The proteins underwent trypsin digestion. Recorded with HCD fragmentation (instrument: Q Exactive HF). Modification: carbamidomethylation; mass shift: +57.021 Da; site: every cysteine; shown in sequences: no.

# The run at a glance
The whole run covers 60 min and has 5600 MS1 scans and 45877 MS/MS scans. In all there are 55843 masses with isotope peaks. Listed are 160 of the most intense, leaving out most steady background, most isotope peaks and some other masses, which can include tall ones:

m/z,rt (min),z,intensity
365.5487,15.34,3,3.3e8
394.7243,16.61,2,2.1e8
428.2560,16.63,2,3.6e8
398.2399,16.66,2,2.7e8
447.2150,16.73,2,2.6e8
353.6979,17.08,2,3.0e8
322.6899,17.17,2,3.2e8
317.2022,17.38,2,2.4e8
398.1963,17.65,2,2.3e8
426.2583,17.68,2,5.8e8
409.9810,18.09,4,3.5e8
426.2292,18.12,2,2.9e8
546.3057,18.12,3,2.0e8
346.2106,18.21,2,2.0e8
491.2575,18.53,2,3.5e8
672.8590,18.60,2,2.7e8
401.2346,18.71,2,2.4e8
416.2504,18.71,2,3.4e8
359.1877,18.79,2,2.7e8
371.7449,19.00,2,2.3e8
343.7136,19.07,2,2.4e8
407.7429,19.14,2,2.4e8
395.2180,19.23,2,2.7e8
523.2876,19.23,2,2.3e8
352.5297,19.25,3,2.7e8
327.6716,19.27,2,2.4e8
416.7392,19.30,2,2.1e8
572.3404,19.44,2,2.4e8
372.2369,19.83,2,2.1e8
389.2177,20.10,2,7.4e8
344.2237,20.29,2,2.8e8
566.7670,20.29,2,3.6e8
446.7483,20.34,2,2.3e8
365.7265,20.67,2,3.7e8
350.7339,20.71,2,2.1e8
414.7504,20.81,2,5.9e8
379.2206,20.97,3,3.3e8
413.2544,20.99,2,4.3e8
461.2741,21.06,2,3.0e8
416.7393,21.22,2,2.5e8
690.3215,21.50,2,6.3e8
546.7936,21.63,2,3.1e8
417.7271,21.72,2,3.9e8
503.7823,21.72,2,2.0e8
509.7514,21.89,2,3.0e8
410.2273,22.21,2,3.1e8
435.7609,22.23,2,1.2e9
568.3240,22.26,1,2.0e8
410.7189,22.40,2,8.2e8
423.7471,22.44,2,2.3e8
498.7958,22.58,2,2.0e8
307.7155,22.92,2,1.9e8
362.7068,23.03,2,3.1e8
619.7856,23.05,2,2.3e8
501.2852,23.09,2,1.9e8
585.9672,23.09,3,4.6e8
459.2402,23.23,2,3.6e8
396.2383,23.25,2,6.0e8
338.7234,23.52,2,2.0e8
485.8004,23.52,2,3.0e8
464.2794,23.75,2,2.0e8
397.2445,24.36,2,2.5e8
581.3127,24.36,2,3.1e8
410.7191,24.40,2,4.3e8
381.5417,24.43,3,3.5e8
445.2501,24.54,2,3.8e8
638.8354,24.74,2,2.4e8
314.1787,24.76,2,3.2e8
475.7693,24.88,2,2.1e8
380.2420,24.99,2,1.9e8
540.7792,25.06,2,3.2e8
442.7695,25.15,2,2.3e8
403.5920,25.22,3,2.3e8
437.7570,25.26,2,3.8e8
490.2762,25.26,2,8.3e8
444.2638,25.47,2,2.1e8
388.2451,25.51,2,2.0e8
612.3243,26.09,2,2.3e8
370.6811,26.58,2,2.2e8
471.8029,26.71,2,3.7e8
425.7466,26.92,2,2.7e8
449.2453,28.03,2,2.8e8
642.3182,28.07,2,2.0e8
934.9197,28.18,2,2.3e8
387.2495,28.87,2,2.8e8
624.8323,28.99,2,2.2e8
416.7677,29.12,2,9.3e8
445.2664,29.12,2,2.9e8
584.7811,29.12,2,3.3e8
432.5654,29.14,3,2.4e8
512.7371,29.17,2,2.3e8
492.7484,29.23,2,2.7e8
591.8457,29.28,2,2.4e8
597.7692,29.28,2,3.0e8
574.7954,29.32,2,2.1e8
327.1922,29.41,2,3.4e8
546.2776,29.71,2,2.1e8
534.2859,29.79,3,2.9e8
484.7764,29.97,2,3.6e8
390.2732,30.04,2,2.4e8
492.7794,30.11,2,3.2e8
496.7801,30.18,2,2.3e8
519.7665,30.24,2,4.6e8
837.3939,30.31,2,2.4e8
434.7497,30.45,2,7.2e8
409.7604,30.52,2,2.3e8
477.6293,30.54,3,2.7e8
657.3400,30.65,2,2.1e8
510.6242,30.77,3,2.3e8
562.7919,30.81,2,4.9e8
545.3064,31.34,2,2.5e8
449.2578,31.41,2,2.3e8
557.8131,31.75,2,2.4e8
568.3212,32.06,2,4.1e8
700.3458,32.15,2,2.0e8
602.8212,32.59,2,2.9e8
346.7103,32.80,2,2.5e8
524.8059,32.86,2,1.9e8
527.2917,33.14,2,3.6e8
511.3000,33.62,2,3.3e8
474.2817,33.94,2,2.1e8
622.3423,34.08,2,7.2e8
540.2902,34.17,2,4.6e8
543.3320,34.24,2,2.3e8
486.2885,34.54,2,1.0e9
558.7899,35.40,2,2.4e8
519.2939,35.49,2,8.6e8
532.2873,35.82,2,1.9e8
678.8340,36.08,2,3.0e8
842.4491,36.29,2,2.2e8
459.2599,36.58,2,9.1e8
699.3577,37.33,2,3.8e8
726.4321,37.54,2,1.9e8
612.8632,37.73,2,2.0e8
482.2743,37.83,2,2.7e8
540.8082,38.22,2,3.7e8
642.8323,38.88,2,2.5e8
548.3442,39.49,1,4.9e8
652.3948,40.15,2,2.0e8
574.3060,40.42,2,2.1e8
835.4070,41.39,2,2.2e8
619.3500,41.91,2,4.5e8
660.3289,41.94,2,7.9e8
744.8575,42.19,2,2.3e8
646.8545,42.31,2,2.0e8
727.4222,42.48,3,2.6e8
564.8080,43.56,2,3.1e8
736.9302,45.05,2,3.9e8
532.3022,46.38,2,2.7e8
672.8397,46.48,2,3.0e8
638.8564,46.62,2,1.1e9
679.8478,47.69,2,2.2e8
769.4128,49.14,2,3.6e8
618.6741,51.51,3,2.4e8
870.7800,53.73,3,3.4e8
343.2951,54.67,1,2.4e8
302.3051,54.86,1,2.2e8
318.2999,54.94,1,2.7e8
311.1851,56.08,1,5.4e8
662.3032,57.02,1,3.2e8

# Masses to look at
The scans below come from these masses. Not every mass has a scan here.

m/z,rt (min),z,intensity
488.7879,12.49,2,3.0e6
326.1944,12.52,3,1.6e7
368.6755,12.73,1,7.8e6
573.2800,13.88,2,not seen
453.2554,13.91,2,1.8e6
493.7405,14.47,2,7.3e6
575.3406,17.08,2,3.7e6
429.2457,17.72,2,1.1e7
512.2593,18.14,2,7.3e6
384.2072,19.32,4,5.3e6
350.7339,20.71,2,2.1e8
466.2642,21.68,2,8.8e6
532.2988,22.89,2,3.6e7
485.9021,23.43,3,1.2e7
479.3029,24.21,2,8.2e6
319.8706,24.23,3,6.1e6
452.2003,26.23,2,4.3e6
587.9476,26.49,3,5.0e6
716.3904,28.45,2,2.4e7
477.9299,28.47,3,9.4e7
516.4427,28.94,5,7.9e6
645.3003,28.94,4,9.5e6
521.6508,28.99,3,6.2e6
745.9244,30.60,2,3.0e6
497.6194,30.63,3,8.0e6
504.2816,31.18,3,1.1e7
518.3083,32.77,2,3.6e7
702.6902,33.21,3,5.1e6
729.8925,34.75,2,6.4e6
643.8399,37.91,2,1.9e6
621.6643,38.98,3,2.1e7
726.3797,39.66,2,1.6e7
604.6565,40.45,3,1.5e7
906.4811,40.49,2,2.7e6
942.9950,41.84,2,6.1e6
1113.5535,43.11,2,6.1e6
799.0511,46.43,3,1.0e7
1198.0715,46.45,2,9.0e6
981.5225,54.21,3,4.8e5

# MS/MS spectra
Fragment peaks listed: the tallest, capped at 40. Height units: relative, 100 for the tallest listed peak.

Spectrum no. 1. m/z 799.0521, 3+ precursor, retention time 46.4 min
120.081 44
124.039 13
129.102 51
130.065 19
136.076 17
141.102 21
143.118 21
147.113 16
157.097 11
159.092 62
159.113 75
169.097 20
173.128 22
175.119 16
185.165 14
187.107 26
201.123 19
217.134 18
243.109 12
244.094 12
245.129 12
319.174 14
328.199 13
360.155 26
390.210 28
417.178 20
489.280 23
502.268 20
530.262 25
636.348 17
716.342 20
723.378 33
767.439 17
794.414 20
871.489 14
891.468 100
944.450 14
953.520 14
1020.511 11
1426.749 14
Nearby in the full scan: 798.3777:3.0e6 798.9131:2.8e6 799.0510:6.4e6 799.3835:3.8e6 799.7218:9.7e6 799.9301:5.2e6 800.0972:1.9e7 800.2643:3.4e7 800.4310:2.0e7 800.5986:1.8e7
Possible peptides:
  SVPFDGIWIDMNEPASFVAGSR, 90%
Annotated peaks: 891.468 = y9, 159.113 = a2, 159.092 = imm. W, 120.081 = imm. F, 723.378 = y7, 390.210 = y4, 187.107 = b2, 360.155 = internal-PFD, 530.262 = internal-PFDGI, 489.280 = y5, 169.097 = b2-H2O, 417.178 = internal-PFDG, 502.268 = internal-PASFV, 716.342 = internal-PFDGIW, 794.414 = y8, 217.134 = internal-PF-CO, 636.348 = y6, 175.119 = y1, 319.174 = y3, 245.129 = internal-PF, 244.094 = internal-NE, 1020.511 = y10

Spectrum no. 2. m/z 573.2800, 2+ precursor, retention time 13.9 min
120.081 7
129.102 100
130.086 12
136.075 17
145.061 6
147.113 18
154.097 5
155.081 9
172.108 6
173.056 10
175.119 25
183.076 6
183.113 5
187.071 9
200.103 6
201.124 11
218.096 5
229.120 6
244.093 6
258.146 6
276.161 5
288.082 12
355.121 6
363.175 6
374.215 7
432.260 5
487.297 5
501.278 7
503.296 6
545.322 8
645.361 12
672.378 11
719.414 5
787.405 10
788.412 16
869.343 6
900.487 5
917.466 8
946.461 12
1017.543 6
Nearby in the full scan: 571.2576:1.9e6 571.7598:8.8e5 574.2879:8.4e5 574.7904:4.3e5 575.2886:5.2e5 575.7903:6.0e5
Possible peptides:
  QAGDEAAAGISR, 90%
Annotated peaks: 175.119 = y1, 946.461 = y10, 645.361 = y7, 200.103 = b2, 172.108 = a2, 355.121 = b4-NH3, 503.296 = y5, 183.076 = b2-NH3, 432.260 = y4

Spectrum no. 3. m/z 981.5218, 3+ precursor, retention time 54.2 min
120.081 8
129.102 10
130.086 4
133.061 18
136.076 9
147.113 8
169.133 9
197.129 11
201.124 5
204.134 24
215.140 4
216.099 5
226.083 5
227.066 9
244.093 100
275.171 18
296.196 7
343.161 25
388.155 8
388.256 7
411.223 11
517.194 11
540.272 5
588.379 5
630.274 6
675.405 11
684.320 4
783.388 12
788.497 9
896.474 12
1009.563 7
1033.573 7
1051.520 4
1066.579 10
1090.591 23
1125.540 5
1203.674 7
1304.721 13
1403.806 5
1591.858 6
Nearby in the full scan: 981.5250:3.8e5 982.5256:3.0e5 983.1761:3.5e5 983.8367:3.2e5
Possible peptides:
  DQVPVVDESGVILGMVTLGNMLSSLLAGK, 99%
Annotated peaks: 244.093 = b2, 343.161 = b3, 204.134 = y2, 1090.591 = y11, 275.171 = y3, 1304.721 = y13, 197.129 = internal-VP, 675.405 = y7, 411.223 = internal-PVVD, 129.102 = y1-H2O, 227.066 = b2-NH3, 169.133 = internal-VP-CO, 788.497 = y8, 147.113 = y1, 388.256 = y4, 1203.674 = y12, 1033.573 = y10, 296.196 = internal-VPV, 1591.858 = y16, 1125.540 = b11, 216.099 = a2, 1403.806 = y14, 201.124 = internal-VT, 226.083 = b2-H2O, 588.379 = y6, 130.086 = y1-NH3, 215.140 = internal-TL

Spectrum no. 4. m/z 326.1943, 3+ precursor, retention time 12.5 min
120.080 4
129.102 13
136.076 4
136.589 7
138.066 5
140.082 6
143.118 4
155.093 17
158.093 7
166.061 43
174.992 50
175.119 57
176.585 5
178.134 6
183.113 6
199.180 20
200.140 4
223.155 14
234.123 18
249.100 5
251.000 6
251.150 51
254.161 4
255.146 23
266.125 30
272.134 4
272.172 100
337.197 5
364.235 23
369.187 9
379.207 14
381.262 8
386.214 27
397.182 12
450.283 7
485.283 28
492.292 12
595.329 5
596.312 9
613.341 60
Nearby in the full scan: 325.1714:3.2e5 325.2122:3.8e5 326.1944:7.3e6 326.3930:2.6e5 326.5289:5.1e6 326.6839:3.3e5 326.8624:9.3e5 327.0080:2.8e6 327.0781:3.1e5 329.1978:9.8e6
Possible peptides:
  LIHQVNPR, 95%
Annotated peaks: 272.172 = y2, 613.341 = y5, 175.119 = y1, 251.150 = internal-IH, 266.125 = internal-HQ, 485.283 = y4, 386.214 = y3, 255.146 = y2-NH3, 364.235 = b3, 199.180 = a2, 223.155 = internal-IH-CO, 379.207 = internal-IHQ, 492.292 = b4, 596.312 = y5-NH3, 369.187 = y3-NH3, 158.093 = y1-NH3, 136.589 = y2++, 254.161 = y2-H2O

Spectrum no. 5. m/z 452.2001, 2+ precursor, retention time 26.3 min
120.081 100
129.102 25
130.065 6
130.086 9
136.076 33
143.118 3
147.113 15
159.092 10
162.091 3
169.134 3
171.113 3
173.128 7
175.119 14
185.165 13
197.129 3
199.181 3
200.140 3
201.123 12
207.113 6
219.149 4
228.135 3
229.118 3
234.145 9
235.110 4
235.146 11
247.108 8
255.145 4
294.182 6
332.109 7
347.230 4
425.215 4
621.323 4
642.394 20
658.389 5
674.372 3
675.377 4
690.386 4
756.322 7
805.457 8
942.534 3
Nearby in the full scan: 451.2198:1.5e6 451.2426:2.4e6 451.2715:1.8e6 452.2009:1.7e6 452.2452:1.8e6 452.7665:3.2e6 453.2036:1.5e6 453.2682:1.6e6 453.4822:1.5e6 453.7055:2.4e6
Possible peptides:
  FSEDMFK, 99%
Annotated peaks: 120.081 = imm. F, 129.102 = y1-H2O, 147.113 = y1, 130.086 = y1-NH3, 756.322 = y6, 332.109 = internal-SED, 294.182 = y2, 207.113 = a2, 235.110 = b2

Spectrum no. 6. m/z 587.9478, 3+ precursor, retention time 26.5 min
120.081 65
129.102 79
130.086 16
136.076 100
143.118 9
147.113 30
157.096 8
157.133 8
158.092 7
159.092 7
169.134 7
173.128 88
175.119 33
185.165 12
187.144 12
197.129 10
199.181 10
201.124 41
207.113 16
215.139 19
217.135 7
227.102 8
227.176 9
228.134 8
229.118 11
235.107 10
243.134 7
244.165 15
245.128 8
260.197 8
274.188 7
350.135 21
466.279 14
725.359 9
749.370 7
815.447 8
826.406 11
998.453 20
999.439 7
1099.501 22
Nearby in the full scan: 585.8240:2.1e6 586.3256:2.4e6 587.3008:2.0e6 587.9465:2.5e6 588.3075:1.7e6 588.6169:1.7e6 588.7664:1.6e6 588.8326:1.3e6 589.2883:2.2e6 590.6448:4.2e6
Possible peptides:
  SLYADITGDTSGDYRK, 90%
Annotated peaks: 136.076 = imm. Y, 173.128 = a2, 129.102 = y1-H2O, 201.124 = b2, 147.113 = y1, 1099.501 = y10, 350.135 = internal-YAD, 998.453 = y9, 215.139 = internal-IT, 207.113 = internal-YA-CO, 130.086 = y1-NH3, 466.279 = y3, 187.144 = internal-IT-CO, 826.406 = y7, 229.118 = internal-DI, 197.129 = internal-IT-H2O, 235.107 = internal-YA, 725.359 = y6

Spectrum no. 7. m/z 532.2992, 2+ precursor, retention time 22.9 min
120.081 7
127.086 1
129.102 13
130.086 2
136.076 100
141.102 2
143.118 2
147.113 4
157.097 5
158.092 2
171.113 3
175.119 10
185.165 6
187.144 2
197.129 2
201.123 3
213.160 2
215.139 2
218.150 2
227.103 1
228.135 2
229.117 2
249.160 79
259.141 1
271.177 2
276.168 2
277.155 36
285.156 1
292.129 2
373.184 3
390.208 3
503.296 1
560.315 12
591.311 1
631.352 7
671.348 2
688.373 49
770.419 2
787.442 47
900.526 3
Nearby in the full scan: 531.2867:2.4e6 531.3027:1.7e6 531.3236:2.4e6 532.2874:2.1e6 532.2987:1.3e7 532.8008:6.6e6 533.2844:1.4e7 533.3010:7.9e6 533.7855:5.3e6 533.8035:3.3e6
Possible peptides:
  YLVGAGINTR, 99%
Annotated peaks: 136.076 = imm. Y, 249.160 = a2, 688.373 = y7, 787.442 = y8, 277.155 = b2, 129.102 = internal-VG-CO, 560.315 = y5, 175.119 = y1, 631.352 = y6, 185.165 = internal-LV-CO, 157.097 = internal-VG, 390.208 = y3, 900.526 = y9, 373.184 = y3-NH3, 171.113 = internal-GI, 143.118 = internal-GI-CO, 213.160 = internal-LV, 158.092 = y1-NH3, 671.348 = y7-NH3, 228.135 = internal-IN, 770.419 = b8-H2O, 276.168 = y2, 259.141 = b2-H2O, 503.296 = y4, 285.156 = internal-GIN

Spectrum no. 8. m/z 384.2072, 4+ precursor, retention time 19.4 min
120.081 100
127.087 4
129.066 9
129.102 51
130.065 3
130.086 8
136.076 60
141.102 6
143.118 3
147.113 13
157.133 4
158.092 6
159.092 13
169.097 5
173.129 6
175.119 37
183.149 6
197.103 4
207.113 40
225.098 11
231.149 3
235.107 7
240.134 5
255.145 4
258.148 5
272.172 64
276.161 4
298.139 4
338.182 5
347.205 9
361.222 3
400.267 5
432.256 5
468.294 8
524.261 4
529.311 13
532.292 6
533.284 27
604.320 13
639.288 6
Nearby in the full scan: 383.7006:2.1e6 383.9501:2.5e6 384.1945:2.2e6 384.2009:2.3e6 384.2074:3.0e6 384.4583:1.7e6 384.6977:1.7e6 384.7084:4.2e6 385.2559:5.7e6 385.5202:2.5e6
Possible peptides:
  KVFAEKPAEFDPR, 60%
  something else, 40%
Annotated peaks: 120.081 = imm. F, 272.172 = y2, 175.119 = y1, 158.092 = y1-NH3, 255.145 = y2-NH3, 298.139 = internal-PAE

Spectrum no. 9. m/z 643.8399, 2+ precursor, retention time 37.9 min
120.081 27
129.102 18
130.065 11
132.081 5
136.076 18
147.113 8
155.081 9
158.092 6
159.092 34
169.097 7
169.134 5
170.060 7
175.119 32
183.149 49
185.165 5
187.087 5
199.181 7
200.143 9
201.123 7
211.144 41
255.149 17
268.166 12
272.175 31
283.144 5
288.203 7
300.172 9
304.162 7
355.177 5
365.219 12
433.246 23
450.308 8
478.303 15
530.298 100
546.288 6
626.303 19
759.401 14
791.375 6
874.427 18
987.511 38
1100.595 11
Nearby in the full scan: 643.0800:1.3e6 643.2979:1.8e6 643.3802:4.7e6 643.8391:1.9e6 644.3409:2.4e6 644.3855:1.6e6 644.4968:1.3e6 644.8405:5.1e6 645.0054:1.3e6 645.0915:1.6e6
Possible peptides:
  WLLDNVEEIR, 99%
Annotated peaks: 987.511 = y8, 159.092 = imm. W, 175.119 = y1, 272.175 = a2, 874.427 = y7, 759.401 = y6, 1100.595 = y9, 300.172 = b2, 288.203 = y2, 546.288 = y4, 158.092 = y1-NH3

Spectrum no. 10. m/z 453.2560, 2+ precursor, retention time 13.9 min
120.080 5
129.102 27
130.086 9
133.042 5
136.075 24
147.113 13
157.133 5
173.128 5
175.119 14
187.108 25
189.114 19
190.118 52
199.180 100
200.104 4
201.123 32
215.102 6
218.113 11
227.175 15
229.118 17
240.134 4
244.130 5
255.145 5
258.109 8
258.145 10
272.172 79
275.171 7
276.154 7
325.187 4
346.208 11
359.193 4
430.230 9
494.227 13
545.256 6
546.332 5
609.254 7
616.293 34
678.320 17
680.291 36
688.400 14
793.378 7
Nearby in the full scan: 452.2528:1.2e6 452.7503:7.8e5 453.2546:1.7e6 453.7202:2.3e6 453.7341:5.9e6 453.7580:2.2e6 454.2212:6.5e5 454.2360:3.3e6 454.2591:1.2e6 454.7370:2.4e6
Possible peptides:
  DVAATVAQK isolated at M+3, 90%
Annotated peaks: 129.102 = y1-H2O, 187.108 = a2, 688.400 = y7, 147.113 = y1, 346.208 = y3, 258.145 = a3, 130.086 = y1-NH3, 275.171 = y2, 215.102 = b2

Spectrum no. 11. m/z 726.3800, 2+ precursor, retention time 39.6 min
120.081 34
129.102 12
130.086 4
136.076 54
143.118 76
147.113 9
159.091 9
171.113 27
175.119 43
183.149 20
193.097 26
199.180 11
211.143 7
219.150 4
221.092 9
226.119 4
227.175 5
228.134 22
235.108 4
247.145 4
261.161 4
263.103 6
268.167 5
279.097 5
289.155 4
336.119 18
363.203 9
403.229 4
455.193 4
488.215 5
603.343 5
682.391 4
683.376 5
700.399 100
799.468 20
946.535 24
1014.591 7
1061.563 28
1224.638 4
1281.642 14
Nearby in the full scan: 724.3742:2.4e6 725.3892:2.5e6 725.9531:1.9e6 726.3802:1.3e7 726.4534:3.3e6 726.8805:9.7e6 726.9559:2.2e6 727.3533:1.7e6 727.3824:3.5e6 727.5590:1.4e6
Possible peptides:
  GIGYDFVPTVLDR, 99%
Annotated peaks: 700.399 = y6, 143.118 = a2, 136.076 = imm. Y, 175.119 = y1, 120.081 = imm. F, 1061.563 = y9, 171.113 = b2, 193.097 = internal-GY-CO, 946.535 = y8, 228.134 = b3, 799.468 = y7, 336.119 = internal-GYD, 1281.642 = y11, 221.092 = internal-GY, 263.103 = internal-DF, 683.376 = y6-NH3, 603.343 = y5, 279.097 = internal-YD, 488.215 = b5-H2O, 235.108 = internal-DF-CO, 403.229 = y3, 247.145 = internal-FV, 219.150 = internal-FV-CO, 682.391 = y6-H2O

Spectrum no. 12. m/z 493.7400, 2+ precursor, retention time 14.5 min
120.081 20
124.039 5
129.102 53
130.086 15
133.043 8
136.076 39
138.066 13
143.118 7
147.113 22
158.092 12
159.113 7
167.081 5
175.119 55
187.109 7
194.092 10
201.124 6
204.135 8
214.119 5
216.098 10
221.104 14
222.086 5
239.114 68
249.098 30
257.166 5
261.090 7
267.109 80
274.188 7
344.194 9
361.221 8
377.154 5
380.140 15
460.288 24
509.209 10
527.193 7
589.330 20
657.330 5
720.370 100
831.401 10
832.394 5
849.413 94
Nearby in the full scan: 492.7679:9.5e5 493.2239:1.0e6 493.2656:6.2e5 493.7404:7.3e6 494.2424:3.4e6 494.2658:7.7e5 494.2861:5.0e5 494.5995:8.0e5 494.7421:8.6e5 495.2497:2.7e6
Possible peptides:
  HEMEVSVR, 99%
Annotated peaks: 720.370 = y6, 849.413 = y7, 267.109 = b2, 239.114 = a2, 175.119 = y1, 249.098 = b2-H2O, 460.288 = y4, 589.330 = y5, 380.140 = b3-H2O, 158.092 = y1-NH3, 831.401 = y7-H2O, 344.194 = y3-NH3, 361.221 = y3, 261.090 = internal-EM, 527.193 = b4, 159.113 = internal-VS-CO, 187.109 = internal-VS, 274.188 = y2, 832.394 = y7-NH3

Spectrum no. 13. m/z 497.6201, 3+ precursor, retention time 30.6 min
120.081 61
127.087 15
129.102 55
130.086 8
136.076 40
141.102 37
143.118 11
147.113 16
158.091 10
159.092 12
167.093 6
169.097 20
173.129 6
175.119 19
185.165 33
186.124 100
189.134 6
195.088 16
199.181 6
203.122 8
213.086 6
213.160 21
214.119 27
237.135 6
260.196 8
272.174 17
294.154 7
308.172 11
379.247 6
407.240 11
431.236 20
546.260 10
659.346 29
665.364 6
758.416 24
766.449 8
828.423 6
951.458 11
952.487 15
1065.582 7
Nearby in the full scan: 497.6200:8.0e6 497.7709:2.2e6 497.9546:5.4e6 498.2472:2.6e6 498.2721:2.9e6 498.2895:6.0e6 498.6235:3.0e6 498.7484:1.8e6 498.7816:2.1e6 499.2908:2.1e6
Possible peptides:
  NVIVLGHVLDAQGR, 99%
Annotated peaks: 186.124 = a2, 659.346 = y6, 214.119 = b2, 758.416 = y7, 431.236 = y4, 175.119 = y1, 952.487 = y9, 308.172 = internal-LGH, 407.240 = internal-VLGH, 546.260 = y5, 158.091 = y1-NH3, 294.154 = internal-GHV, 1065.582 = y10

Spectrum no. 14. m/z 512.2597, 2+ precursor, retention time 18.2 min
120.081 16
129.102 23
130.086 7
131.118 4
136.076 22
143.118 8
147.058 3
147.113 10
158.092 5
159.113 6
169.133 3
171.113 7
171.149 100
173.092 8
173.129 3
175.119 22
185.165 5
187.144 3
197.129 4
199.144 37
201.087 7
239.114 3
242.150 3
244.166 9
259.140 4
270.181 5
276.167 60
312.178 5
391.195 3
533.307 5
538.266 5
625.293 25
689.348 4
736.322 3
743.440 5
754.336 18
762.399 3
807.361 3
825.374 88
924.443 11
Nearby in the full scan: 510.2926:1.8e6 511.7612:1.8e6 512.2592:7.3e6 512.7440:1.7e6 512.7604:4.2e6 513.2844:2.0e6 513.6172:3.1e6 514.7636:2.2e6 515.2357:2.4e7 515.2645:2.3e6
Possible peptides:
  VVAESFDTR, 99%
Annotated peaks: 171.149 = a2, 825.374 = y7, 276.167 = y2, 199.144 = b2, 625.293 = y5, 175.119 = y1, 754.336 = y6, 120.081 = imm. F, 924.443 = y8, 173.092 = internal-AE-CO, 143.118 = internal-VA-CO, 201.087 = internal-AE, 171.113 = internal-VA, 270.181 = b3, 158.092 = y1-NH3, 538.266 = y4, 259.140 = y2-NH3, 807.361 = y7-H2O, 736.322 = y6-H2O, 391.195 = y3

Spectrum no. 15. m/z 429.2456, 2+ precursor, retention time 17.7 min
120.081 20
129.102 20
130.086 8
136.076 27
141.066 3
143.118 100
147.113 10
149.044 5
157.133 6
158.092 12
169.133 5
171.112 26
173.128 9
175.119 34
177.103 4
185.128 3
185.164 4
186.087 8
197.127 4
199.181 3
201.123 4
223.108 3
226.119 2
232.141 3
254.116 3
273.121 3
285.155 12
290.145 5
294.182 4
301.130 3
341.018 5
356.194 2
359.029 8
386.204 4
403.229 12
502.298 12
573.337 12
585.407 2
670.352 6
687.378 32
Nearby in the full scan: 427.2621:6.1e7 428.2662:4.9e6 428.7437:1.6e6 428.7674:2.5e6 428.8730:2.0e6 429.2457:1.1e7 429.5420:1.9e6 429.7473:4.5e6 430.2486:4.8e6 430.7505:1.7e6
Possible peptides:
  AVNAVLDR, 95%
Annotated peaks: 143.118 = a2, 175.119 = y1, 687.378 = y6, 171.112 = b2, 573.337 = y5, 403.229 = y3, 158.092 = y1-NH3, 285.155 = b3, 502.298 = y4, 186.087 = internal-NA, 670.352 = y6-NH3, 290.145 = y2, 386.204 = y3-NH3, 273.121 = y2-NH3, 356.194 = b4

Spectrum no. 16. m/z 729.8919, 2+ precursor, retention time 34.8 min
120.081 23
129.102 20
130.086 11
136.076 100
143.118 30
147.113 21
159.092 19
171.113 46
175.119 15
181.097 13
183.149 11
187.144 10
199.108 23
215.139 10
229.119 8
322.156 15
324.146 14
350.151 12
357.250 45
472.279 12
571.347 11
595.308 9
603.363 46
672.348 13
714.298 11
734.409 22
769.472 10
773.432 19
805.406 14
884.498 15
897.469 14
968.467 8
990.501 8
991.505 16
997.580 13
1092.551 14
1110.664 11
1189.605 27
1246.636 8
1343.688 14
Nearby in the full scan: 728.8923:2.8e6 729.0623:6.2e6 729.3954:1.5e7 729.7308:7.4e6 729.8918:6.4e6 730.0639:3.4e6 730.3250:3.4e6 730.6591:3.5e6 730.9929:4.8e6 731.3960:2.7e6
Possible peptides:
  GLVPTGSQDPFALR isolated at M+1, 75%
  something else, 25%
Annotated peaks: 171.113 = b2, 603.363 = y5, 143.118 = a2, 120.081 = imm. F, 991.505 = y9 13C, 175.119 = y1, 990.501 = y9

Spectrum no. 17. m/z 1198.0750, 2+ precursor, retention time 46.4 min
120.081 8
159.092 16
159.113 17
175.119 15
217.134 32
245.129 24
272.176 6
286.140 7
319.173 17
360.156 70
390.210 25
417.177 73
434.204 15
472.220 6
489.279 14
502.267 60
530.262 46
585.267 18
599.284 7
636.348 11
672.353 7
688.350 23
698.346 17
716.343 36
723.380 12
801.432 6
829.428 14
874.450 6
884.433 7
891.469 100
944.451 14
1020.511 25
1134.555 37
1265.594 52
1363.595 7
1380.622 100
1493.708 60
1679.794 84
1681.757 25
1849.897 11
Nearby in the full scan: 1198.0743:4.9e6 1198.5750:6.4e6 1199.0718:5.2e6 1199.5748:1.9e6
The same neutral mass as scan 1, at another charge and at about the same time. Recurring here: scan 1's y1, y3, y4, y5, y6, y7, y9 and y10.
Possible peptides:
  SVPFDGIWIDMNEPASFVAGSR, 99%
Annotated peaks: 891.469 = y9, 1380.622 = y13, 1679.794 = y15, 417.177 = internal-PFDG, 360.156 = internal-PFD, 1493.708 = y14, 502.267 = internal-PASFV, 1265.594 = y12, 530.262 = internal-PFDGI, 1134.555 = y11, 716.343 = internal-PFDGIW, 217.134 = internal-PF-CO, 390.210 = y4, 1020.511 = y10, 245.129 = internal-PF, 585.267 = b6-H2O, 698.346 = b7-H2O, 319.173 = y3, 159.113 = a2, 159.092 = imm. W, 175.119 = y1, 489.279 = y5, 723.380 = y7, 636.348 = y6, 1849.897 = y17, 120.081 = imm. F, 884.433 = b8-H2O, 286.140 = internal-DGI, 1363.595 = y13-NH3, 874.450 = y9-NH3, 472.220 = internal-DGIW

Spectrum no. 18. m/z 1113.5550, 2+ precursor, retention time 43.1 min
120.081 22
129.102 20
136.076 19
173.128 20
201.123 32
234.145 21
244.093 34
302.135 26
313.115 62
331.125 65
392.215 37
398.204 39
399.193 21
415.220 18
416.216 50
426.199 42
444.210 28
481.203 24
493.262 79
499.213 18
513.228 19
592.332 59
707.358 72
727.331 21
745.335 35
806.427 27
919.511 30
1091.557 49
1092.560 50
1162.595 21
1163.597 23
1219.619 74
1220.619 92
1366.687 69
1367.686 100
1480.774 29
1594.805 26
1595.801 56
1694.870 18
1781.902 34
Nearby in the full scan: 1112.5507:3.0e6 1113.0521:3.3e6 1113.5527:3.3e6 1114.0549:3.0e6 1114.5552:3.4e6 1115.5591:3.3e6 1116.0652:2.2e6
Possible peptides:
  AGDSISVDIFGAGDLVDVTGTSK isolated at M+2, 99%
Annotated peaks: 1367.686 = y14 13C, 1220.619 = y13 13C, 493.262 = y5, 1219.619 = y13, 707.358 = y7, 1366.687 = y14, 331.125 = b4, 313.115 = b4-H2O, 592.332 = y6, 1595.801 = y16 13C, 416.216 = a5, 1092.560 = y11 13C, 1091.557 = y11, 426.199 = b5-H2O, 392.215 = y4, 745.335 = b8, 244.093 = b3, 201.123 = internal-SI, 919.511 = y9, 444.210 = b5, 806.427 = y8, 1594.805 = y16, 302.135 = internal-SVD, 1163.597 = y12 13C, 120.081 = imm. F, 1162.595 = y12, 234.145 = y2, 727.331 = b8-H2O, 173.128 = internal-SI-CO, 129.102 = y1-H2O, 513.228 = b6-H2O, 415.220 = internal-ISVD

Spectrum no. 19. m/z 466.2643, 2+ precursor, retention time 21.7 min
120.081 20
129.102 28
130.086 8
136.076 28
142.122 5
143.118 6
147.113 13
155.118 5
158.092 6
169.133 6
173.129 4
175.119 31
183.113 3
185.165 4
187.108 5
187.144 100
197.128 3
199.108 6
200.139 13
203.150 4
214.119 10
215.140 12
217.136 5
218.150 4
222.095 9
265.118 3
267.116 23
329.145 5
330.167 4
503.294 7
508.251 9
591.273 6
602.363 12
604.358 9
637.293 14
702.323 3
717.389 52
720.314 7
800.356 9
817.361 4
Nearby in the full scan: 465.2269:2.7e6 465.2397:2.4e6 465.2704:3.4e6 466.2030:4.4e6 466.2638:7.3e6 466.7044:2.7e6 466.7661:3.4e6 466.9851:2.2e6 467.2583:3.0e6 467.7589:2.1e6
Possible peptides:
  TIDVNITR, 70%
  TLDKEVAR, 25%
Another sequence also explains some of the peaks.
Annotated peaks under the best match: 187.144 = a2, 717.389 = y6, 175.119 = y1, 215.140 = b2, 602.363 = y5, 214.119 = internal-VN, 503.294 = y4, 158.092 = y1-NH3, 329.145 = internal-DVN, 330.167 = b3, 197.128 = b2-H2O

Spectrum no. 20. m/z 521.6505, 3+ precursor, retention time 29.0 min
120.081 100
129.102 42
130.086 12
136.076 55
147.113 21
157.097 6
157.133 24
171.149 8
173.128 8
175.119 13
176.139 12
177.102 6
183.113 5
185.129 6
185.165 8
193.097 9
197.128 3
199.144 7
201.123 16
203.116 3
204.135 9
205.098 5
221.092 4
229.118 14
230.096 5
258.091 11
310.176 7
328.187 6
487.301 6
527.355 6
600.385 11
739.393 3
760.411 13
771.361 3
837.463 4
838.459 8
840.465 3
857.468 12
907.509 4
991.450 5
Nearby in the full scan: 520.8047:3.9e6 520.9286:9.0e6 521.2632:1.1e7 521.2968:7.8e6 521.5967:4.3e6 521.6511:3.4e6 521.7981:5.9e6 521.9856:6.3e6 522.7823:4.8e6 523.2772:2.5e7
Possible peptides:
  LDVVVIPTNRPIAR, 60%
  something else, 40%
Annotated peaks: 201.123 = a2, 229.118 = b2, 175.119 = y1, 310.176 = b3-H2O, 328.187 = b3, 907.509 = y8-NH3

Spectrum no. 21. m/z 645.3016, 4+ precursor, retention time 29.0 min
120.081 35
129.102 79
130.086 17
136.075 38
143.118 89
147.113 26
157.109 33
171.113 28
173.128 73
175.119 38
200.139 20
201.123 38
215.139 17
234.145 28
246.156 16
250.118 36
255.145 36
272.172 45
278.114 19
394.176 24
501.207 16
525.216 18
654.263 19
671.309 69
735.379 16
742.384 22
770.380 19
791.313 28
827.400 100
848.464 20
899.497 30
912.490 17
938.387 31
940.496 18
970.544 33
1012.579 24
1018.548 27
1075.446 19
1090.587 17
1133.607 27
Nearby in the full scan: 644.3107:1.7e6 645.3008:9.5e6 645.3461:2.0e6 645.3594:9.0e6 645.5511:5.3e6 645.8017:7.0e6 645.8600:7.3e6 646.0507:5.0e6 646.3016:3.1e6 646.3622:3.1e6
Possible peptides:
  AVDRDNVGITVDTFHFHEMCSK, 99%
Annotated peaks: 827.400 = b8, 143.118 = a2, 129.102 = y1-H2O, 173.128 = internal-TV-CO, 671.309 = b6, 201.123 = internal-TV, 120.081 = imm. F, 938.387 = y7, 234.145 = y2, 171.113 = b2, 791.313 = y6, 147.113 = y1, 394.176 = y3, 742.384 = a7, 1075.446 = y8, 654.263 = y5, 770.380 = b7, 525.216 = y4, 215.139 = internal-IT, 130.086 = y1-NH3, 501.207 = internal-DRDN

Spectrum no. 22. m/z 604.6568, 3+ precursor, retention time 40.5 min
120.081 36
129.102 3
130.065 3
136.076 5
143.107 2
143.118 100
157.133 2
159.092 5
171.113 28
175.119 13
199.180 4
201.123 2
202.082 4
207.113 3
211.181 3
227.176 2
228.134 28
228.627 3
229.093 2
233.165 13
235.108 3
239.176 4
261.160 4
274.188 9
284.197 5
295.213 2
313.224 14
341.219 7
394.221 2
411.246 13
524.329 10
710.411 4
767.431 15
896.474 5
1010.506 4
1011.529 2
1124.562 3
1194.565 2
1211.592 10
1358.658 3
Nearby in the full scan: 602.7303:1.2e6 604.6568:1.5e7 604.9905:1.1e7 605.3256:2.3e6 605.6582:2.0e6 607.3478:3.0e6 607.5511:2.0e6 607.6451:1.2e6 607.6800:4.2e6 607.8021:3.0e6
Possible peptides:
  GLGIIFSNNEGWLHVR, 99%
Annotated peaks: 143.118 = a2, 120.081 = imm. F, 171.113 = b2, 228.134 = b3, 767.431 = y6, 313.224 = a4, 411.246 = y3, 233.165 = internal-IF-CO, 175.119 = y1, 524.329 = y4, 1211.592 = y10, 274.188 = y2, 341.219 = b4, 159.092 = imm. W, 896.474 = y7, 284.197 = internal-LGI, 261.160 = internal-IF, 710.411 = y5, 202.082 = internal-SN, 199.180 = internal-II-CO, 207.113 = internal-FS-CO, 1124.562 = y9, 235.108 = internal-FS, 1358.658 = y11, 1194.565 = y10-NH3, 229.093 = internal-NN, 227.176 = internal-II, 394.221 = y3-NH3

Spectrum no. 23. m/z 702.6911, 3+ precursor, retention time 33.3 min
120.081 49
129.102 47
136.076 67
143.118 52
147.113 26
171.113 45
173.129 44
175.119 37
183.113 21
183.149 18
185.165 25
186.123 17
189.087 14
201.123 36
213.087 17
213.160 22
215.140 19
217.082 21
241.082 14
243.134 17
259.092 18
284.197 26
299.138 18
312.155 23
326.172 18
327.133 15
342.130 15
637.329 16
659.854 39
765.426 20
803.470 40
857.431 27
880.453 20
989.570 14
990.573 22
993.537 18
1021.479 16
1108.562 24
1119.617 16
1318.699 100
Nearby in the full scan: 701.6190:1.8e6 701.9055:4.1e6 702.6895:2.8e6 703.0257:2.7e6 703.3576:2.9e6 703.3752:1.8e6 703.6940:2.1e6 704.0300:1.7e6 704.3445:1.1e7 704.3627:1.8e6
Possible peptides:
  LSEEETVPLDLDKVEAYR, 90%
Annotated peaks: 1318.699 = y11, 136.076 = imm. Y, 173.129 = a2, 659.854 = y11++, 175.119 = y1, 201.123 = b2, 1108.562 = y9, 312.155 = b3-H2O, 217.082 = internal-SE, 183.113 = b2-H2O, 765.426 = y6, 880.453 = y7, 993.537 = y8, 326.172 = internal-PLD, 259.092 = internal-EE, 637.329 = y5, 189.087 = internal-SE-CO, 241.082 = internal-EE-H2O

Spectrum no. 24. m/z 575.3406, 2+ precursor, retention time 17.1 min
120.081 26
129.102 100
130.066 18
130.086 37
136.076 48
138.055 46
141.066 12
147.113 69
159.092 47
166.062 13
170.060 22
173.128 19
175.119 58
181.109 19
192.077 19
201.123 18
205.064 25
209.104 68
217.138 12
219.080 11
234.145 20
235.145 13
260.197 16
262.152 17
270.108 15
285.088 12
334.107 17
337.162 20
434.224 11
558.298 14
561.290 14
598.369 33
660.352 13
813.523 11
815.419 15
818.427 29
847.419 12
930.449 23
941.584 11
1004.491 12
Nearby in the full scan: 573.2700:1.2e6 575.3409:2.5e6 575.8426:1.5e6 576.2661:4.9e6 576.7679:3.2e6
Possible peptides:
  AHQIIQAQIK, 90%
Annotated peaks: 129.102 = y1-H2O, 147.113 = y1, 209.104 = b2, 130.086 = y1-NH3, 337.162 = b3, 181.109 = a2, 260.197 = y2, 941.584 = y8, 813.523 = y7

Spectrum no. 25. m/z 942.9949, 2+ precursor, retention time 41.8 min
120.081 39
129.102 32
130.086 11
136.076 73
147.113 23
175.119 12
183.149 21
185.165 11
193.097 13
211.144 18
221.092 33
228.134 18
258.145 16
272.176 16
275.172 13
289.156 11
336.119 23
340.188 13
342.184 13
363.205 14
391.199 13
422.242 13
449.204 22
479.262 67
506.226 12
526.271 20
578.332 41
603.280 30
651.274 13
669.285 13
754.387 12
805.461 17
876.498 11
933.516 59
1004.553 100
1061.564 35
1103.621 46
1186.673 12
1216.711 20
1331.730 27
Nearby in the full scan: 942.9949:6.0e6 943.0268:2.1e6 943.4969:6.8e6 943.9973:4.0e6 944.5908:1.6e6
Possible peptides:
  WLPLEANPDVTNQFLK, 60%
  something else, 40%
Annotated peaks: 120.081 = imm. F, 1061.564 = y9, 129.102 = y1-H2O, 147.113 = y1, 272.176 = a2, 130.086 = y1-NH3

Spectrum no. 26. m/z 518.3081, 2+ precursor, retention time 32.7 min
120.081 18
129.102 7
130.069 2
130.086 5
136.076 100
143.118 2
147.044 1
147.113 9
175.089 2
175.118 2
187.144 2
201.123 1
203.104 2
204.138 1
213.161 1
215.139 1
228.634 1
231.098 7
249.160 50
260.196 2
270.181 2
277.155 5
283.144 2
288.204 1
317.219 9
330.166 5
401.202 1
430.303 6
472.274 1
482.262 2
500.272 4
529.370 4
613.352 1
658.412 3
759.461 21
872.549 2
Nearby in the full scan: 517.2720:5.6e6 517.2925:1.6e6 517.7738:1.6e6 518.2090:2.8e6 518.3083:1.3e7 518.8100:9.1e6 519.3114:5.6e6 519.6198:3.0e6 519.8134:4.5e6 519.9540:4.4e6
Possible peptides:
  YITEVLGIK, 99%
Annotated peaks: 136.076 = imm. Y, 249.160 = a2, 759.461 = y7, 147.113 = y1, 317.219 = y3, 231.098 = internal-TE, 129.102 = y1-H2O, 430.303 = y4, 277.155 = b2, 130.086 = y1-NH3, 330.166 = internal-TEV, 529.370 = y5, 658.412 = y6, 872.549 = y8, 260.196 = y2, 187.144 = internal-IT-CO, 203.104 = internal-TE-CO, 270.181 = internal-VLG, 215.139 = internal-IT, 213.161 = internal-VL

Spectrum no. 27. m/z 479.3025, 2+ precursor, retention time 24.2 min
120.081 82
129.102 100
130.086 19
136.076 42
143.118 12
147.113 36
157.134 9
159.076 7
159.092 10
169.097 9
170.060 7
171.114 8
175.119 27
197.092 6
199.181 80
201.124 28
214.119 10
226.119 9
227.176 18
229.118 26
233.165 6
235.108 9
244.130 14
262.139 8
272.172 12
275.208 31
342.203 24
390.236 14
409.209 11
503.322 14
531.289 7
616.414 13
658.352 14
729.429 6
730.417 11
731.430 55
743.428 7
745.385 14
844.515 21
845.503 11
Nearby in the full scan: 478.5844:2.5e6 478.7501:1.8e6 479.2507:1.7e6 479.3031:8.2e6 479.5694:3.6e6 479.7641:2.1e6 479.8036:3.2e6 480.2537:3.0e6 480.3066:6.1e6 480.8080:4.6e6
Possible peptides:
  LLDIIDKK, 95%
Annotated peaks: 129.102 = y1-H2O, 199.181 = a2, 731.430 = y6, 147.113 = y1, 275.208 = y2, 342.203 = b3, 844.515 = y7, 130.086 = y1-NH3, 227.176 = b2, 390.236 = y3, 503.322 = y4

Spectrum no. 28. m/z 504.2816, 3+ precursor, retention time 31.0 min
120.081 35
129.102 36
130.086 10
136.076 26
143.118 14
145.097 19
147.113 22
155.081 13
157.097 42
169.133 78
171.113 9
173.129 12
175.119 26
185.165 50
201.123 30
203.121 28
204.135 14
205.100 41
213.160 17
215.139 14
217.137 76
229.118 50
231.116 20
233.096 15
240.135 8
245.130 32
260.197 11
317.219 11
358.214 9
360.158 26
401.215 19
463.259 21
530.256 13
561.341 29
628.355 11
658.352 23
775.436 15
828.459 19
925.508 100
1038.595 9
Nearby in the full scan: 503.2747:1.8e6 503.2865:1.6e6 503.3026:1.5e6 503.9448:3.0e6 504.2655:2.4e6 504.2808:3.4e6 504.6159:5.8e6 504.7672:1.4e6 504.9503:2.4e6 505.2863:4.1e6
Possible peptides:
  IMVELPGIKEPER, 99%
Annotated peaks: 925.508 = y8, 217.137 = a2, 245.130 = b2, 175.119 = y1, 360.158 = internal-MVE, 658.352 = y5, 463.259 = y8++, 828.459 = y7, 401.215 = y3, 530.256 = y4, 1038.595 = y9

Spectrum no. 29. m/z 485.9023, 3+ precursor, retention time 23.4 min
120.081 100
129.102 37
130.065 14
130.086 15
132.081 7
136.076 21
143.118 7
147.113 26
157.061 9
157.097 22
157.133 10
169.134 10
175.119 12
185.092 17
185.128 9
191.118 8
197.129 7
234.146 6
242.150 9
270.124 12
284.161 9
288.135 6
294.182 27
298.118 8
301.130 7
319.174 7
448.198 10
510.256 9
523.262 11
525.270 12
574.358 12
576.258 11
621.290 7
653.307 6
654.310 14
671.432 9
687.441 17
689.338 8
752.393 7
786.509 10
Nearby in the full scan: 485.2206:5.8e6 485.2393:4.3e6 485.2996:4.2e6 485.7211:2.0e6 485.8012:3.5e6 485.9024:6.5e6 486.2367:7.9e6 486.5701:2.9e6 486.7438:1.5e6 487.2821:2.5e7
Possible peptides:
  FYHAGLEQTDFK, 99%
Annotated peaks: 120.081 = imm. F, 129.102 = y1-H2O, 294.182 = y2, 147.113 = y1, 136.076 = imm. Y, 130.086 = y1-NH3, 576.258 = b5, 448.198 = b3, 510.256 = y4, 242.150 = internal-AGL, 689.338 = b6, 301.130 = internal-YH, 621.290 = y5-NH3
Further peaks fit a co-eluting peptide: SPVILQVSK (2+, m/z 485.80): 185.092 = b2, 234.146 = y2, 284.161 = b3, 574.358 = y5, 687.441 = y6, 786.509 = y7

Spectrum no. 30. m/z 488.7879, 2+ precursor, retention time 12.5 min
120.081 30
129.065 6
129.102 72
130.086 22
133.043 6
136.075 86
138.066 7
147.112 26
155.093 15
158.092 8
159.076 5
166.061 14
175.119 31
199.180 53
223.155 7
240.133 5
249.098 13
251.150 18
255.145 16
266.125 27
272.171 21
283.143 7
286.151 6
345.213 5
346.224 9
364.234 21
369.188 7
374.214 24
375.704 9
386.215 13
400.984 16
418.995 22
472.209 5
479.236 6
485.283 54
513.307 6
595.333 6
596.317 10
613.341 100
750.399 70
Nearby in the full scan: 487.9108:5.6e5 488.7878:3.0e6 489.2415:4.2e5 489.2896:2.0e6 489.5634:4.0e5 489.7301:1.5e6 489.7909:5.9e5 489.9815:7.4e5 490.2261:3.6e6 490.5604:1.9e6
Same neutral mass as scan 4, at another charge and at about the same time. Shared peaks include scan 4's b3, y1, y2, y3, y4 and y5.
Possible peptides:
  LIHQVNPR, 99%
Annotated peaks: 613.341 = y5, 750.399 = y6, 485.283 = y4, 199.180 = a2, 175.119 = y1, 266.125 = internal-HQ, 364.234 = b3, 272.171 = y2, 251.150 = internal-IH, 255.145 = y2-NH3, 386.215 = y3, 596.317 = y5-NH3, 375.704 = y6++, 346.224 = b3-H2O, 158.092 = y1-NH3, 369.188 = y3-NH3, 223.155 = internal-IH-CO, 479.236 = internal-HQVN

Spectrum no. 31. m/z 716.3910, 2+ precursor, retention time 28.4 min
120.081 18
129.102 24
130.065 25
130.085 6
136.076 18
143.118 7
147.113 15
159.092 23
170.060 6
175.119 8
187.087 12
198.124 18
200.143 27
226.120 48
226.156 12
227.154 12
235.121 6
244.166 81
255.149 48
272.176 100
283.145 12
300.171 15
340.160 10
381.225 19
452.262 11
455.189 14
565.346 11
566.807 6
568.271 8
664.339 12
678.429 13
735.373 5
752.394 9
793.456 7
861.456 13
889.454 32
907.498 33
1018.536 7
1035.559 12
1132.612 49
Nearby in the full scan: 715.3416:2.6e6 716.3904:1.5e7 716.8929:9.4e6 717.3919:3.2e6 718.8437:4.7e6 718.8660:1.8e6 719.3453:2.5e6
Possible peptides:
  WLPQNDLLAHPK, 99%
Annotated peaks: 272.176 = a2, 244.166 = y2, 1132.612 = y10, 226.120 = internal-PQ, 907.498 = y8, 129.102 = y1-H2O, 159.092 = imm. W, 381.225 = y3, 198.124 = internal-PQ-CO, 147.113 = y1, 300.171 = b2, 455.189 = internal-PQND, 678.429 = y6, 226.156 = y2-H2O, 1035.559 = y9, 452.262 = y4, 565.346 = y5, 340.160 = internal-PQN, 568.271 = internal-PQNDL, 793.456 = y7, 1018.536 = y9-NH3, 235.121 = internal-HP, 130.085 = y1-NH3, 566.807 = y10++

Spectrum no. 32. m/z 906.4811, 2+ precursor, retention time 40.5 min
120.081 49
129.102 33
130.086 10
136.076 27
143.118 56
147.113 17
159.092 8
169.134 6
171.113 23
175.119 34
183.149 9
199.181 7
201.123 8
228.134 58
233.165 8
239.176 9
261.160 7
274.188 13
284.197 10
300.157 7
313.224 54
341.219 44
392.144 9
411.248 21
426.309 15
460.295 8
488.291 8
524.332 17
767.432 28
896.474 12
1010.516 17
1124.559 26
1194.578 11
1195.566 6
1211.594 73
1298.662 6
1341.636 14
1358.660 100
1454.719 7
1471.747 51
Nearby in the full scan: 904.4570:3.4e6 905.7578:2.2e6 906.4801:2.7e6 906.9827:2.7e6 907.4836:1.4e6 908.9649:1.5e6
Same neutral mass as scan 22, in a different charge state and at about the same time. Shared peaks include scan 22's y2, y3, y4, y6, y7, y9, y10 and y11.
Possible peptides:
  GLGIIFSNNEGWLHVR, 99%
Annotated peaks: 1358.660 = y11, 1211.594 = y10, 228.134 = b3, 143.118 = a2, 313.224 = a4, 1471.747 = y12, 120.081 = imm. F, 341.219 = b4, 175.119 = y1, 767.432 = y6, 1124.559 = y9, 171.113 = b2, 411.248 = y3, 1010.516 = y8, 524.332 = y4, 1341.636 = y11-NH3, 274.188 = y2, 896.474 = y7, 284.197 = internal-LGI, 159.092 = imm. W, 233.165 = internal-IF-CO, 1454.719 = y12-NH3, 261.160 = internal-IF

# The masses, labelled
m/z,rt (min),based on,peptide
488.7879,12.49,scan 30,LIHQVNPR
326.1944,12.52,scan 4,LIHQVNPR
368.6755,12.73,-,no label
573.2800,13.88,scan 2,QAGDEAAAGISR
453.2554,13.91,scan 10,DVAATVAQK isolated at M+3
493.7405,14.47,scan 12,HEMEVSVR
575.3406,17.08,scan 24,AHQIIQAQIK
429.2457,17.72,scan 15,AVNAVLDR
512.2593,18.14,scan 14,VVAESFDTR
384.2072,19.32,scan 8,KVFAEKPAEFDPR (uncertain)
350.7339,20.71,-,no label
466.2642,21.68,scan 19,TIDVNITR (uncertain)
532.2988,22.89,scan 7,YLVGAGINTR
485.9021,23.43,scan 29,FYHAGLEQTDFK
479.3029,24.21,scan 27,LLDIIDKK
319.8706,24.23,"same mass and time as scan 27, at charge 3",LLDIIDKK
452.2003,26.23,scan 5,FSEDMFK
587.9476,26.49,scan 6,SLYADITGDTSGDYRK
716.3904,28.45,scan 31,WLPQNDLLAHPK
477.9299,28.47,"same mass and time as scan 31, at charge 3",WLPQNDLLAHPK
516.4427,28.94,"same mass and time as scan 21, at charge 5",AVDRDNVGITVDTFHFHEMCSK
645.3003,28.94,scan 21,AVDRDNVGITVDTFHFHEMCSK
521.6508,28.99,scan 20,LDVVVIPTNRPIAR (uncertain)
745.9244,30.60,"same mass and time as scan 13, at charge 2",NVIVLGHVLDAQGR
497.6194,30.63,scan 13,NVIVLGHVLDAQGR
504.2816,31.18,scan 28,IMVELPGIKEPER
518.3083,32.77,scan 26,YITEVLGIK
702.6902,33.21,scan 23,LSEEETVPLDLDKVEAYR
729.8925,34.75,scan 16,GLVPTGSQDPFALR isolated at M+1 (uncertain)
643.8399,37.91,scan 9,WLLDNVEEIR
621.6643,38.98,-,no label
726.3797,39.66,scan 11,GIGYDFVPTVLDR
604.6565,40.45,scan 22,GLGIIFSNNEGWLHVR
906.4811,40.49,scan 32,GLGIIFSNNEGWLHVR
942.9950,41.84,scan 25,WLPLEANPDVTNQFLK (uncertain)
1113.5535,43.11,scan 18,AGDSISVDIFGAGDLVDVTGTSK isolated at M+2
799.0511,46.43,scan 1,SVPFDGIWIDMNEPASFVAGSR
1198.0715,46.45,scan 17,SVPFDGIWIDMNEPASFVAGSR
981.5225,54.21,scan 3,DQVPVVDESGVILGMVTLGNMLSSLLAGK